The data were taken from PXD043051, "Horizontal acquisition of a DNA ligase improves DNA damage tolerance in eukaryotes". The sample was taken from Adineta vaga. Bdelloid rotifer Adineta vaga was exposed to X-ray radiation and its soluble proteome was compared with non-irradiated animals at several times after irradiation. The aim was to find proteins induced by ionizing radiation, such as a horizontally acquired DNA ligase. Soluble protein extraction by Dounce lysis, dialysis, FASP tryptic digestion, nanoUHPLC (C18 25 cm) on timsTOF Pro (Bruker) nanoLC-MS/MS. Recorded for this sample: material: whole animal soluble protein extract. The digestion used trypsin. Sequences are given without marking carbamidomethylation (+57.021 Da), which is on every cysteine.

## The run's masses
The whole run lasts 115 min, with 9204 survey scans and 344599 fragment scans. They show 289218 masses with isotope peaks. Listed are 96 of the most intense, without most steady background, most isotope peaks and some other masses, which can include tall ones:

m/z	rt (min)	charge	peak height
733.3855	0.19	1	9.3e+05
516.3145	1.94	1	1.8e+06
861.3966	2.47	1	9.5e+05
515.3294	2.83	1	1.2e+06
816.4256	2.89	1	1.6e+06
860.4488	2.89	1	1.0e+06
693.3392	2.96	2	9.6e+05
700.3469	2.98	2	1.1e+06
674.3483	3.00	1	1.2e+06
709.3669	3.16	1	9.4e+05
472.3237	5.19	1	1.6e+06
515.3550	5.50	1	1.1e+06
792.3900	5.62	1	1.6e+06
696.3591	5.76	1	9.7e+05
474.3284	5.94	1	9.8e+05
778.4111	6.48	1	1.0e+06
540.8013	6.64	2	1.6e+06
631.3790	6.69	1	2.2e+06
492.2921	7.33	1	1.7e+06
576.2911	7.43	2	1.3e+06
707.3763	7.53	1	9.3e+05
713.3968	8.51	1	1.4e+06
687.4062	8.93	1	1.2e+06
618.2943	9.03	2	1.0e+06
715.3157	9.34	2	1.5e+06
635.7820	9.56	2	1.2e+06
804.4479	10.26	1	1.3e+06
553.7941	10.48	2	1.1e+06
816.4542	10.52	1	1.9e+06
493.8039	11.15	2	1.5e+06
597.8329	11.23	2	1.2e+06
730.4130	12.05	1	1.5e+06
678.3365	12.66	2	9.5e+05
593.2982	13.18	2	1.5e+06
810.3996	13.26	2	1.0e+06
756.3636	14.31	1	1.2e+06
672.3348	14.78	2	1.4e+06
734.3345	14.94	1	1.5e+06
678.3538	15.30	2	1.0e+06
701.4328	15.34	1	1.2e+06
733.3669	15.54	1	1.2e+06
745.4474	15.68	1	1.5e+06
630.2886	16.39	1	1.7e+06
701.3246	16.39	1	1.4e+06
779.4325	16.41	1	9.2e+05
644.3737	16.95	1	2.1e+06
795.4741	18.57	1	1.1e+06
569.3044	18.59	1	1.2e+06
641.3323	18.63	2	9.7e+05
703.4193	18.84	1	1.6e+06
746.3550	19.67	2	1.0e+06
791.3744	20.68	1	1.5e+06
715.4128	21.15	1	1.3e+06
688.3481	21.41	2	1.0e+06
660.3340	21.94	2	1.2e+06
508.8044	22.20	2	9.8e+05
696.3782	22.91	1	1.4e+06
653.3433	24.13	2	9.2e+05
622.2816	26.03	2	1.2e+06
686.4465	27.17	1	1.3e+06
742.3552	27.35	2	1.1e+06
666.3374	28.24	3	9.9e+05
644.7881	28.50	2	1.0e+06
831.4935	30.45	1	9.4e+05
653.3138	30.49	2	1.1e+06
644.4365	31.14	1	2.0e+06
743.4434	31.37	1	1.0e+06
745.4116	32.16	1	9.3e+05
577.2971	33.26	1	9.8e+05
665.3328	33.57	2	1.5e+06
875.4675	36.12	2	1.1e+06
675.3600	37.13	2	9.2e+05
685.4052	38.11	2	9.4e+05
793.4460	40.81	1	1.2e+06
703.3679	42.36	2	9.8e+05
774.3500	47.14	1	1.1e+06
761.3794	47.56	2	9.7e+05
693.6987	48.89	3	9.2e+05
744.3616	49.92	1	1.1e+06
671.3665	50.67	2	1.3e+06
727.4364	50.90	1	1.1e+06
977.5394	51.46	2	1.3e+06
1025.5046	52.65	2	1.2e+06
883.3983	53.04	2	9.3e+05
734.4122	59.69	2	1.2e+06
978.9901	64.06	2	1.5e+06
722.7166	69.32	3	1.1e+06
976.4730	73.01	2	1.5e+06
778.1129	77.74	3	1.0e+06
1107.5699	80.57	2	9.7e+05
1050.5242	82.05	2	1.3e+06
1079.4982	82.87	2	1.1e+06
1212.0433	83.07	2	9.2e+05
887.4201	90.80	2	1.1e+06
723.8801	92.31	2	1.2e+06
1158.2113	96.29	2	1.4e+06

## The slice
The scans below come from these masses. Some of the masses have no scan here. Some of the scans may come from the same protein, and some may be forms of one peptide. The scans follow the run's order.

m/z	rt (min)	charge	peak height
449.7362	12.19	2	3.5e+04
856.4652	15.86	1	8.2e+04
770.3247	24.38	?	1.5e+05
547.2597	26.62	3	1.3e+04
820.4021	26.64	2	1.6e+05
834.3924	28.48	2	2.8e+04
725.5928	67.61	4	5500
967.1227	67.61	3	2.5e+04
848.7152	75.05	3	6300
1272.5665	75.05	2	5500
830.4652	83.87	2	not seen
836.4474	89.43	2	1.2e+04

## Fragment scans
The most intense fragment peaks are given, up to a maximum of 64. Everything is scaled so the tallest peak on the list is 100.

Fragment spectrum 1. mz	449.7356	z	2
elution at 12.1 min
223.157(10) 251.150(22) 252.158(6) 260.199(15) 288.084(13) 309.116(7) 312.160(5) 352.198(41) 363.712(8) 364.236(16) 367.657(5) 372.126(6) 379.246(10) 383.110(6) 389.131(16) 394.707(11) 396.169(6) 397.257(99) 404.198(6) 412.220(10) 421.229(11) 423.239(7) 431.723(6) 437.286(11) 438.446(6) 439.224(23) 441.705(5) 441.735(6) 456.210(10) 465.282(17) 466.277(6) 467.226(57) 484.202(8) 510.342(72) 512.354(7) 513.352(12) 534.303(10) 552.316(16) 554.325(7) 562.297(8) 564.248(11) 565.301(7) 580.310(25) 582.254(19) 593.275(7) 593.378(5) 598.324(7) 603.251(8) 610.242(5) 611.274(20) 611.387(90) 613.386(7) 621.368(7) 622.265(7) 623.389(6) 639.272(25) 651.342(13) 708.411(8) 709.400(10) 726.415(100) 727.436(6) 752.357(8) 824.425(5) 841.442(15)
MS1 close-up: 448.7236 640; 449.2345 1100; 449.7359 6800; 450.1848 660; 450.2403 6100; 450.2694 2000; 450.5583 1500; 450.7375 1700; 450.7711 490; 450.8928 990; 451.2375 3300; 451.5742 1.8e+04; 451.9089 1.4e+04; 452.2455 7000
Peak annotations:
internal-LH-CO 223.157
internal-LH 251.150
y2 260.199
b3 288.084
internal-TLH 352.198
y6^2+ 363.712
internal-LHI 364.236
y3-H2O 379.246
b4 389.131
y3 397.257
y7-H2O^2+ 412.220
y7^2+ 421.229
internal-TLHI 465.282
internal-DTLH 467.226
b5-H2O 484.202
y4 510.342
y5-H2O 593.378
y5 611.387
b6 639.272
y6-H2O 708.411
y6 726.415
b7 752.357
y7-NH3 824.425
y7 841.442
Interpretation: GDDTLHIK
Confidence in the match: 99%
Protein: C2 domain-containing protein (EDS130_LOCUS4340, A0A813S832, Adineta ricciae)

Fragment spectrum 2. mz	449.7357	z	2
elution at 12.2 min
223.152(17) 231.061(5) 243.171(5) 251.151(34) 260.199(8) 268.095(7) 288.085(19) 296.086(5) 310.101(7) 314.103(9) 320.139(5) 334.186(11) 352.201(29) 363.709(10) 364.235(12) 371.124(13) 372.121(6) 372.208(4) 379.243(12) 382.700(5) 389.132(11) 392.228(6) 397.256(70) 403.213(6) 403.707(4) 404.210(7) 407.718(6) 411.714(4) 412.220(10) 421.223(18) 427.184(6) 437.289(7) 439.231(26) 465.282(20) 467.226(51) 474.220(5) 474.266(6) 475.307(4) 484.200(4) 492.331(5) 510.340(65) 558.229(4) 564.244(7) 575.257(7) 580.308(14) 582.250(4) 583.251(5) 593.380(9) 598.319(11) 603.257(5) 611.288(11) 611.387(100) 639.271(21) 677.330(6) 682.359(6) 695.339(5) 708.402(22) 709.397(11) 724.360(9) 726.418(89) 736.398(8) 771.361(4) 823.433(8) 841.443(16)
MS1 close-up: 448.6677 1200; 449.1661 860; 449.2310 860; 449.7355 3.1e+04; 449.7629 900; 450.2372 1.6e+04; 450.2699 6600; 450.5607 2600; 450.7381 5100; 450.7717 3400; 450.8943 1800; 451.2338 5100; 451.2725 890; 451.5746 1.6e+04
The same precursor as scan 1 and at about the same time. Shared peaks include scan 1's y2, y3, y4, y5, y6, y6^2+, y7 and y7^2+.
Peak annotations:
internal-DD 231.061
y2-NH3 243.171
internal-LH 251.151
y2 260.199
b3 288.085
b6^2+ 320.139
internal-TLH-H2O 334.186
internal-TLH 352.201
y6^2+ 363.709
internal-LHI 364.235
b4-H2O 371.124
y3-H2O 379.243
b4 389.132
y3 397.256
y7-H2O^2+ 412.220
y7^2+ 421.223
internal-TLHI 465.282
internal-DTLH 467.226
b5-H2O 484.200
y4-H2O 492.331
y4 510.340
y5-H2O 593.380
y5 611.387
b6 639.271
y6-H2O 708.402
y6-NH3 709.397
y6 726.418
y7-H2O 823.433
y7 841.443
Interpretation: GDDTLHIK
Confidence in the match: 99%
Protein: C2 domain-containing protein (EDS130_LOCUS4340, A0A813S832, Adineta ricciae)

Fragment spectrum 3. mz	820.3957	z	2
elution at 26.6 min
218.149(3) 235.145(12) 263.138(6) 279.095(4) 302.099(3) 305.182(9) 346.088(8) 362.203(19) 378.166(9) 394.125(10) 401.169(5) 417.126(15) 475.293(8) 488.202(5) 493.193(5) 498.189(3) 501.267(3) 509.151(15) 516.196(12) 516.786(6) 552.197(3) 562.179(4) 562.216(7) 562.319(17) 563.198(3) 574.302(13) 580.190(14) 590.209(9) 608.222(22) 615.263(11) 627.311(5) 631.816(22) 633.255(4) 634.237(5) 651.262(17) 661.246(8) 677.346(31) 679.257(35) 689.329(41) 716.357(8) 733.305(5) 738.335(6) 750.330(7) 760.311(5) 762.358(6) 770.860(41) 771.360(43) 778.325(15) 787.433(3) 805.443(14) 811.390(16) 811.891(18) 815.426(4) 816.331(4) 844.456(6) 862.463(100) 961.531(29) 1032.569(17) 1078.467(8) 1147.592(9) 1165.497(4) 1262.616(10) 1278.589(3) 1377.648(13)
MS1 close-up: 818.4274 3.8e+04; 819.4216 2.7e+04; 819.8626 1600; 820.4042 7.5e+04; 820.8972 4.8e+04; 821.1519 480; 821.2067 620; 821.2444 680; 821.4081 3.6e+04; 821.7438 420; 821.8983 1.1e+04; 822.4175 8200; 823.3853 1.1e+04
Peak annotations:
y2 218.149
a2 235.145
b2 263.138
internal-YD 279.095
internal-DDA 302.099
y3 305.182
internal-DDD 346.088
y4 362.203
b3 378.166
internal-YDD 394.125
internal-DDAV 401.169
internal-DDDA 417.126
y5 475.293
b4 493.193
internal-YDDD 509.151
y11^2+ 516.786
y6 562.319
y12^2+ 574.302
b5-H2O 590.209
b5 608.222
y13^2+ 631.816
a6 651.262
b6-H2O 661.246
y7 677.346
b6 679.257
y14^2+ 689.329
b15-H2O^2+ 738.335
a7 750.330
b7-H2O 760.311
y15^2+ 770.860
y15^2+ 13C 771.360
b7 778.325
y8-H2O 787.433
y8 805.443
parent-H2O^2+ 811.390
parent-H2O^2+ 13C 811.891
y9-H2O 844.456
y9 862.463
y10 961.531
y11 1032.569
b10 1078.467
y12 1147.592
b11 1165.497
y13 1262.616
b12 1278.589
y14 1377.648
Interpretation: VYDDDAVGKDSIGSAK
Confidence in the match: 99%
Protein: C2 domain-containing protein (EDS130_LOCUS4340, A0A813S832, Adineta ricciae)

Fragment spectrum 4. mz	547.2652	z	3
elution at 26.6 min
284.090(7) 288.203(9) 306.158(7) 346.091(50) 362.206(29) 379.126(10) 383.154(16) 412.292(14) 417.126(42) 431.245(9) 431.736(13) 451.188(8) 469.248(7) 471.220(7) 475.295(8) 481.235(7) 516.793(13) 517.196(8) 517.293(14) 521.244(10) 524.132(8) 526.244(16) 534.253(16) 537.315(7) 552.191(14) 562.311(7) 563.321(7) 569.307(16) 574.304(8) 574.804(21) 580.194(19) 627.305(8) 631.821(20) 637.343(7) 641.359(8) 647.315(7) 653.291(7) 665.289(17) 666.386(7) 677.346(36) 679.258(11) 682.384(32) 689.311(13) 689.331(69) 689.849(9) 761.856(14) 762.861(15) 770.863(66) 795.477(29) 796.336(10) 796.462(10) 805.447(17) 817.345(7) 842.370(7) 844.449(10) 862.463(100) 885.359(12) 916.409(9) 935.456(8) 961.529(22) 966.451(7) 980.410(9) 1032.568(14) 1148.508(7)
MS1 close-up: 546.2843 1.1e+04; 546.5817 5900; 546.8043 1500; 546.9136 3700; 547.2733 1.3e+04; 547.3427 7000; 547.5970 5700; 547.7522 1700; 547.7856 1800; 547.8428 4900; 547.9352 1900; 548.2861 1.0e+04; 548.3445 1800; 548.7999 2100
Same neutral mass as scan 3, at another charge and at about the same time. The peaks in common include scan 3's y9, y10, y11, y11^2+, y12^2+, y13^2+, y14^2+ and y15^2+.
Peak annotations:
internal-DDD 346.091
y4 362.206
internal-DDDA 417.126
y9^2+ 431.736
y5 475.295
y11^2+ 516.793
y11^2+ 13C 517.293
y6 562.311
y12^2+ 574.304
y13^2+ 631.821
y7 677.346
b6 679.258
y14^2+ 689.331
y15-H2O^2+ 761.856
y15^2+ 770.863
y8 805.447
b8-H2O 817.345
y9-H2O 844.449
y9 862.463
y10 961.529
y11 1032.568
Interpretation: VYDDDAVGKDSIGSAK
Confidence in the match: 99%
Protein: C2 domain-containing protein (EDS130_LOCUS4340, A0A813S832, Adineta ricciae)

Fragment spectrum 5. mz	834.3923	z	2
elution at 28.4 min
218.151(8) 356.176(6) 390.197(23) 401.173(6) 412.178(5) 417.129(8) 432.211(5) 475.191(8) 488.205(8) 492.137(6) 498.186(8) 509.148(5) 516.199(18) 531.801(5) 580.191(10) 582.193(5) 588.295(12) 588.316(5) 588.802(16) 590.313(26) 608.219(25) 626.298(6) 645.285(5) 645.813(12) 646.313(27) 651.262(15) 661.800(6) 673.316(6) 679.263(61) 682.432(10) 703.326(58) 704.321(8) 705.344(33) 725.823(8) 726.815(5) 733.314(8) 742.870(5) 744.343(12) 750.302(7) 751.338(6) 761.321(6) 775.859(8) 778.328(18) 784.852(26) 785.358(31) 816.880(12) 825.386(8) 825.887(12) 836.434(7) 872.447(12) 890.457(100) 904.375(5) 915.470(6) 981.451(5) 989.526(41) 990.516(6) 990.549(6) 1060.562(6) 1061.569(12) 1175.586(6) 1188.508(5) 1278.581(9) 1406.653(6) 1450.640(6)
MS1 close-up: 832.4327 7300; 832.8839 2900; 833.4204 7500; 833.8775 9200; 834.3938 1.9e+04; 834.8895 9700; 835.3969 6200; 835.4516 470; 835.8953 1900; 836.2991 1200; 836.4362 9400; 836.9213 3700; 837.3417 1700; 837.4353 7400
Relative to scan 3, the neutral mass is about 27.99 Da heavier. Recurring here: that scan's b5, b6, b7, b12 and y2. Moved by the same mass: scan 3's y4 to 390.197, y6 to 590.313, y7 to 705.344, y9 to 890.457, y10 to 989.526.
Peak annotations:
y2 218.151
y4 390.197
b4-H2O 475.191
internal-YDDD 509.148
y12^2+ 588.295
y12^2+ 13C 588.802
y6 590.313
b5 608.219
y13^2+ 645.813
a6 651.262
b6 679.263
y14^2+ 703.326
y7 705.344
b14^2+ 725.823
y15-H2O^2+ 775.859
b7 778.328
y15^2+ 784.852
y15^2+ 13C 785.358
parent-H2O^2+ 825.386
parent-NH3^2+ 825.887
y9-H2O 872.447
y9 890.457
y10 989.526
y11 1060.562
y12 1175.586
b12 1278.581
b14 1450.640
Interpretation: VYDDDAVGKDSIGS[+27.9949]AK
Confidence in the match: 85%
Protein: C2 domain-containing protein (EDS130_LOCUS4340, A0A813S832, Adineta ricciae)

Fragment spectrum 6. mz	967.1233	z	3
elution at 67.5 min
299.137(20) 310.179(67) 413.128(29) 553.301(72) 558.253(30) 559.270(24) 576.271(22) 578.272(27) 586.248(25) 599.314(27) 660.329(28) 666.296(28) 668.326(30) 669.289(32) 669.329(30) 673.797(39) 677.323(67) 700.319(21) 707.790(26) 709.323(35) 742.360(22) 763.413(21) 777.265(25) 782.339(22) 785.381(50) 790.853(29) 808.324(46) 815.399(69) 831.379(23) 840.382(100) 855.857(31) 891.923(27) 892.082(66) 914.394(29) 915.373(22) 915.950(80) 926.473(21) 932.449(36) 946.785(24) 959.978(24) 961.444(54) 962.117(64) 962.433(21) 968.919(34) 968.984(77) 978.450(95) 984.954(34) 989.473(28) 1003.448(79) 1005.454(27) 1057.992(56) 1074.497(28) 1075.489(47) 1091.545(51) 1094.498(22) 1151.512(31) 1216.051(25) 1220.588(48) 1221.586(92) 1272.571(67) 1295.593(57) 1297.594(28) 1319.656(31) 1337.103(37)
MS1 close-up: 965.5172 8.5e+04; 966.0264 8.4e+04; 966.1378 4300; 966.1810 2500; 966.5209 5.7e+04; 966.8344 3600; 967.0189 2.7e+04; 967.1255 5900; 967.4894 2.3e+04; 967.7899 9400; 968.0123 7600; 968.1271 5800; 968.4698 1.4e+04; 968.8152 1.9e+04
Peak annotations:
y2 310.179
y4 553.301
y10^2+ 660.329
y5 668.326
y5 13C 669.329
y6 815.399
y14^2+ 891.923
y7-NH3 961.444
y7 978.450
y16^2+ 984.954
y8-NH3 1074.497
y8 1091.545
y9 1220.588
y9 13C 1221.586
y10 1319.656
Interpretation: NLKDEDTLGQ[+0.9840]NDAYVELYFDKDYK selected as M+2
Confidence in the match: 35%
Close rivals: NLKDEDTLGQN[+0.9840]DAYVELYFDKDYK selected as M+2 (30%); N[+0.9840]LKDEDTLGQNDAYVELYFDKDYK selected as M+2 (10%); NLKDEDTLGQNDAYVELYFDKDYK selected as M+3 (10%)
A deamidated peptide is hard to tell from a heavier isotope of the unmodified one.
Protein: C2 domain-containing protein (EDS130_LOCUS4340, A0A813S832, Adineta ricciae)

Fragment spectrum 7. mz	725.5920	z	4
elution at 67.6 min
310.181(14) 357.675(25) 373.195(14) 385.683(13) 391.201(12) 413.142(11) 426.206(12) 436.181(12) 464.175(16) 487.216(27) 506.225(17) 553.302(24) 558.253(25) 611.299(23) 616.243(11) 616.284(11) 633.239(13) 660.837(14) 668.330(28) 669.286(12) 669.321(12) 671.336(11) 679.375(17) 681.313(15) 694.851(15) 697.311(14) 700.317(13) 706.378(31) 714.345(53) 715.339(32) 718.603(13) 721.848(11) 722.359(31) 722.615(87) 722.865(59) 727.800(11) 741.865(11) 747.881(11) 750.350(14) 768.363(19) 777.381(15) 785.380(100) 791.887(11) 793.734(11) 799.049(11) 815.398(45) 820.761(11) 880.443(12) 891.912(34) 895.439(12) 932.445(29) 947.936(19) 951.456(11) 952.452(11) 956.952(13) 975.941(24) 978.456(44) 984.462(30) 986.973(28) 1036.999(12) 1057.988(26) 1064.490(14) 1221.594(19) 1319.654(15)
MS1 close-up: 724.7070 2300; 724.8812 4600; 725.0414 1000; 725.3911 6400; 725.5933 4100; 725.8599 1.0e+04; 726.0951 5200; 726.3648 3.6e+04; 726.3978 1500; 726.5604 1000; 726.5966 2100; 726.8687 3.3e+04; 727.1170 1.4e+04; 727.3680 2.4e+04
Peak annotations:
y2 310.181
internal-FDK 391.201
internal-FDKD 506.225
y4 553.302
y5 668.330
b6-H2O 697.311
b6 715.339
y11^2+ 741.865
y12-H2O^2+ 768.363
y12^2+ 777.381
y6 815.398
y14^2+ 891.912
b17-NH3^2+ 951.456
y16-NH3^2+ 975.941
y7 978.456
y16^2+ 984.462
y10 1319.654
Interpretation: NLKDEDTLGQNDAYVELYFDKDYK selected as M+3
Confidence in the match: 55%
Close rivals: N[+0.9840]LKDEDTLGQNDAYVELYFDKDYK selected as M+2 (25%)
A deamidated peptide is hard to tell from a heavier isotope of the unmodified one.
Protein: C2 domain-containing protein (EDS130_LOCUS4340, A0A813S832, Adineta ricciae), if the peptide is right

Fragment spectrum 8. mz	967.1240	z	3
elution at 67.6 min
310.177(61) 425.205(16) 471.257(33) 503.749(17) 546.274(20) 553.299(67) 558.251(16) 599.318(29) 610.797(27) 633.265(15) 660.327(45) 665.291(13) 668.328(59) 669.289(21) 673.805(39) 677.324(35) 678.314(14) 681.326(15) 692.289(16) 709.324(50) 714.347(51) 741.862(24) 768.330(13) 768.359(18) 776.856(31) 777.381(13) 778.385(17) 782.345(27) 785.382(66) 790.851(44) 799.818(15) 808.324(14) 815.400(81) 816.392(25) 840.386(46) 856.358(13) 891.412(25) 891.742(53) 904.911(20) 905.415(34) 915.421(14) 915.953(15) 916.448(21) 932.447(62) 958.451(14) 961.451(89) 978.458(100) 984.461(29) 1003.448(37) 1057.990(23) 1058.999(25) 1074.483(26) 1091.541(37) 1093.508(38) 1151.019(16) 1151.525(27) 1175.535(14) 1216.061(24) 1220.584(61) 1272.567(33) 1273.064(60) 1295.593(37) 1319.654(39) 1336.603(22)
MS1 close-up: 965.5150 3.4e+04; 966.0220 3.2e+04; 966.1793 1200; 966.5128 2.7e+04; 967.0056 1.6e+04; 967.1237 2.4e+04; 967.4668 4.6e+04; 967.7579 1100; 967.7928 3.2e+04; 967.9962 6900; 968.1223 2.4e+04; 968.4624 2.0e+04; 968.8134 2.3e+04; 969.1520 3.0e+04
Peak annotations:
y2 310.177
y3 425.205
b4 471.257
y8^2+ 546.274
y4 553.299
y9^2+ 610.797
y10^2+ 660.327
y5 668.328
y11^2+ 741.862
y12^2+ 777.381
y6 815.400
y7 978.458
y16^2+ 984.461
y8 1091.541
y9 1220.584
y10 1319.654
Interpretation: NLKDEDTLGQNDAYVELYFDKDYK selected as M+3
Confidence in the match: 80%
Close rivals: N[+0.9840]LKDEDTLGQNDAYVELYFDKDYK selected as M+2 (15%)
A deamidated peptide is hard to tell from a heavier isotope of the unmodified one.
Protein: C2 domain-containing protein (EDS130_LOCUS4340, A0A813S832, Adineta ricciae)

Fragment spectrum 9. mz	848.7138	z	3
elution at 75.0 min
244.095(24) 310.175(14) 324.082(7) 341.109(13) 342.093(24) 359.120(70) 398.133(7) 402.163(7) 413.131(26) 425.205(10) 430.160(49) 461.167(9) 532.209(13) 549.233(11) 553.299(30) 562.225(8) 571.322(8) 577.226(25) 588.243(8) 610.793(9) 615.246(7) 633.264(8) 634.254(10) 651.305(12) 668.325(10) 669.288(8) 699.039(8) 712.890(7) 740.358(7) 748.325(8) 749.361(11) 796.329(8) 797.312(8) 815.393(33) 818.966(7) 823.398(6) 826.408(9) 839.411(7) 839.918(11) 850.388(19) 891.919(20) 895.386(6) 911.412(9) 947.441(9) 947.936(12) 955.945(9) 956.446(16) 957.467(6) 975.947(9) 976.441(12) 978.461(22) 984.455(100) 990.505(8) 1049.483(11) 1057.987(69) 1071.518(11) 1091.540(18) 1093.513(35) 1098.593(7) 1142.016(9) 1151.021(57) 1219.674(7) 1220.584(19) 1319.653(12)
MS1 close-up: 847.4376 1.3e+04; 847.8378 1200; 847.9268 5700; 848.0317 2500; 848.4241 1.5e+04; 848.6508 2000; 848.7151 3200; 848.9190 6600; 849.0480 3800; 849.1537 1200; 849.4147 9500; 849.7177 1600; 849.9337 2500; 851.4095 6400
Peak annotations:
y2 310.175
b3-H2O 342.093
y3 425.205
y4 553.299
y9^2+ 610.793
y5-NH3 651.305
y5 668.325
y6 815.393
y14^2+ 891.919
y15^2+ 955.945
y15^2+ 13C 956.446
y16-NH3^2+ 975.947
y16-NH3^2+ 13C 976.441
y7 978.461
y16^2+ 984.455
y8 1091.540
y9 1220.584
y10 1319.653
Interpretation: DEDTLGQNDAYVELYFDKDYK selected as M+3
Confidence in the match: 98%
Protein: C2 domain-containing protein (EDS130_LOCUS4340, A0A813S832, Adineta ricciae)

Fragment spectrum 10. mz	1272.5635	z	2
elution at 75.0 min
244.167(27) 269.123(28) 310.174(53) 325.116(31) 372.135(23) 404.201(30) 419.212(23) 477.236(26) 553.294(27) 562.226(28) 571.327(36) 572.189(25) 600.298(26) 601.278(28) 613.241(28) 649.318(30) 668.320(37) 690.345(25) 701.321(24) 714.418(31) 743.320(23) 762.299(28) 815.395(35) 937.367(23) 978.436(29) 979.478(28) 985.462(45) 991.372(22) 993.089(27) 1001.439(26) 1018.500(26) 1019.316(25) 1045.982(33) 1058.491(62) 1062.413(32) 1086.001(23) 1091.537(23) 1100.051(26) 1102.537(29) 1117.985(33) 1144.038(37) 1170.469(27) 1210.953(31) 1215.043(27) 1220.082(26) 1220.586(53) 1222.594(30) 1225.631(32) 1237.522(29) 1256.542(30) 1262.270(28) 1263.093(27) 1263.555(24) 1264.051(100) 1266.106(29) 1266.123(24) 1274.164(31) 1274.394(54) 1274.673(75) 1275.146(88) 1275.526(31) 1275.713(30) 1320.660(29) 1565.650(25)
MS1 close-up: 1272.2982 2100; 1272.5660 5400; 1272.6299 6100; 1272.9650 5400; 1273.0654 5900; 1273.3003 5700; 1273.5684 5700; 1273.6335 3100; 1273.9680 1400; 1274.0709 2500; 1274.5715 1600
Peak annotations:
y2 310.174
y4 553.294
b6-H2O 613.241
y5 668.320
y6 815.395
y8 1091.537
y9 1220.586
Interpretation: DEDTLGQN[+0.9840]DAYVELYFDKDYK selected as M+2
Confidence in the match: 50%
Close rivals: DEDTLGQ[+0.9840]NDAYVELYFDKDYK selected as M+2 (25%); DEDTLGQNDAYVELYFDKDYK selected as M+3 (10%)
A deamidated peptide is hard to tell from a heavier isotope of the unmodified one.
Protein: C2 domain-containing protein (EDS130_LOCUS4340, A0A813S832, Adineta ricciae), if the peptide is right

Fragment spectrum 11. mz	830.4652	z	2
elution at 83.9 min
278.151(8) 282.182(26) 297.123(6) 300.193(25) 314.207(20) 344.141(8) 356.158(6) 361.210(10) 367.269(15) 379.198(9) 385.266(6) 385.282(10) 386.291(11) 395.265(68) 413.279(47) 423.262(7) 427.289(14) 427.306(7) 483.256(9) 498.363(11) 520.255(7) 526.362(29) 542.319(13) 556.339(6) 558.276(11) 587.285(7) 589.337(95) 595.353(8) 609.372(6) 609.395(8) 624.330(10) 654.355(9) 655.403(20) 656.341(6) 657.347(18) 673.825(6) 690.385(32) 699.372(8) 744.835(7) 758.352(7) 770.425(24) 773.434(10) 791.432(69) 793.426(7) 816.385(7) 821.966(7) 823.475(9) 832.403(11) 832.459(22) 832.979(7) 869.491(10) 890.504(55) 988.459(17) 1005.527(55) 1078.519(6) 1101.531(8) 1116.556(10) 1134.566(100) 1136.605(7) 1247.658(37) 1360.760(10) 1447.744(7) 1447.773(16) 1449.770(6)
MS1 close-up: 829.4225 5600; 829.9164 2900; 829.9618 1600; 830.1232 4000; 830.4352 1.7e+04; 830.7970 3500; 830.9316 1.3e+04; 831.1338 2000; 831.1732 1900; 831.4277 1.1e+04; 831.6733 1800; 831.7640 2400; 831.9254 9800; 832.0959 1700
Peak annotations:
y2 278.151
b3-H2O 282.182
b3 300.193
internal-SLI 314.207
y3 379.198
a4 385.282
b4-H2O 395.265
b4 413.279
a5 498.363
b5 526.362
y5 589.337
y11^2+ 624.330
b6 655.403
y6 690.385
b7 770.425
y7-H2O 773.434
y7 791.432
parent-NH3^2+ 821.966
b8 869.491
y8 890.504
y9 1005.527
y10-H2O 1116.556
y10 1134.566
y11 1247.658
y12 1360.760
y13 1447.773
Interpretation: LVSLIEDVTTPLTMK
Confidence in the match: 99%
Protein: Uncharacterized protein (XAT740_LOCUS28976, A0A815DLN6, Adineta ricciae)

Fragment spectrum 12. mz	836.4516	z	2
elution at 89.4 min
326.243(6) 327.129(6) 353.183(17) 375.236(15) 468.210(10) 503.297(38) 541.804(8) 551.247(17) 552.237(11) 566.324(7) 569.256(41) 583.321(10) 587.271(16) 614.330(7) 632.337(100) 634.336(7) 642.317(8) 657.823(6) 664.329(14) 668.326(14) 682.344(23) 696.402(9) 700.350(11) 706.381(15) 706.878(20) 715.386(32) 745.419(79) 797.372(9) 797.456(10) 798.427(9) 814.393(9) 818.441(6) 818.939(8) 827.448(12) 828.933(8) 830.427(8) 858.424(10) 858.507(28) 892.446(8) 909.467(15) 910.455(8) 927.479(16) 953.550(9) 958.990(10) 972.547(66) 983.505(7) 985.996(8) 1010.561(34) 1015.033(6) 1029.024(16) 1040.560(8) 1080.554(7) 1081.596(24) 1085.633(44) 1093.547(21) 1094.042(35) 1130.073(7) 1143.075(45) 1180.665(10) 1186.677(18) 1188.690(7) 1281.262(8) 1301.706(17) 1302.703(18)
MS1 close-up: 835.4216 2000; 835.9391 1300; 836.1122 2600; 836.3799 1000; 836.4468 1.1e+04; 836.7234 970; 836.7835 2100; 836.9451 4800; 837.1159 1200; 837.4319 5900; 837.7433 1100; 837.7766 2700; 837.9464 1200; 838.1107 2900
Peak annotations:
b3-H2O 353.183
y3 375.236
b4-H2O 468.210
y4 503.297
b5-H2O 569.256
b5 587.271
y5-H2O 614.330
y5 632.337
b6-H2O 682.344
b6 700.350
y12-H2O^2+ 706.381
y12-NH3^2+ 706.878
y12^2+ 715.386
y6 745.419
b7-NH3 797.372
b7 814.393
parent-H2O^2+ 827.448
y7 858.507
b8-H2O 909.467
b8-NH3 910.455
b8 927.479
y8 972.547
b9 1040.560
y9 1085.633
y10 1186.677
y11 1301.706
y11 13C 1302.703
Interpretation: ELQDTLNLIEQLSR
Confidence in the match: 99%
Protein: Uncharacterized protein (XAT740_LOCUS28976, A0A815DLN6, Adineta ricciae)

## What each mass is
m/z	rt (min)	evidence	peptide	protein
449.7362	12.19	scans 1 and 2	GDDTLHIK	C2 domain-containing protein (A0A813S832)
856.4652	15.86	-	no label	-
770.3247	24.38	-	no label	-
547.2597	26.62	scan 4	VYDDDAVGKDSIGSAK	C2 domain-containing protein (A0A813S832)
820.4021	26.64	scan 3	VYDDDAVGKDSIGSAK	C2 domain-containing protein (A0A813S832)
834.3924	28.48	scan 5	VYDDDAVGKDSIGS[+27.9949]AK	C2 domain-containing protein (A0A813S832)
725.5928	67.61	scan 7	NLKDEDTLGQNDAYVELYFDKDYK selected as M+3 (uncertain)	C2 domain-containing protein (A0A813S832), if the peptide is right
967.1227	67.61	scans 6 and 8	NLKDEDTLGQNDAYVELYFDKDYK selected as M+3 (uncertain)	C2 domain-containing protein (A0A813S832)
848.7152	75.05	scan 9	DEDTLGQNDAYVELYFDKDYK selected as M+3	C2 domain-containing protein (A0A813S832)
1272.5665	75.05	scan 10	DEDTLGQN[+0.9840]DAYVELYFDKDYK selected as M+2 (only a guess)	C2 domain-containing protein (A0A813S832), if the peptide is right
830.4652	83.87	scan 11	LVSLIEDVTTPLTMK	Uncharacterized protein (A0A815DLN6)
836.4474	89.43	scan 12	ELQDTLNLIEQLSR	Uncharacterized protein (A0A815DLN6)

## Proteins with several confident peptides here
- Scans 1, 2, 3, 4, 5, 6, 8 and 9: 4 peptides of C2 domain-containing protein (EDS130_LOCUS4340, A0A813S832, Adineta ricciae). These scans cover residues 15-38 and 63-86 of its 124 residues. Scans 7 and 10 may belong here too.
- Scans 11 and 12: 2 peptides of Uncharacterized protein (XAT740_LOCUS28976, A0A815DLN6, Adineta ricciae). These scans cover residues 175-189 and 407-420 of its 1305 residues.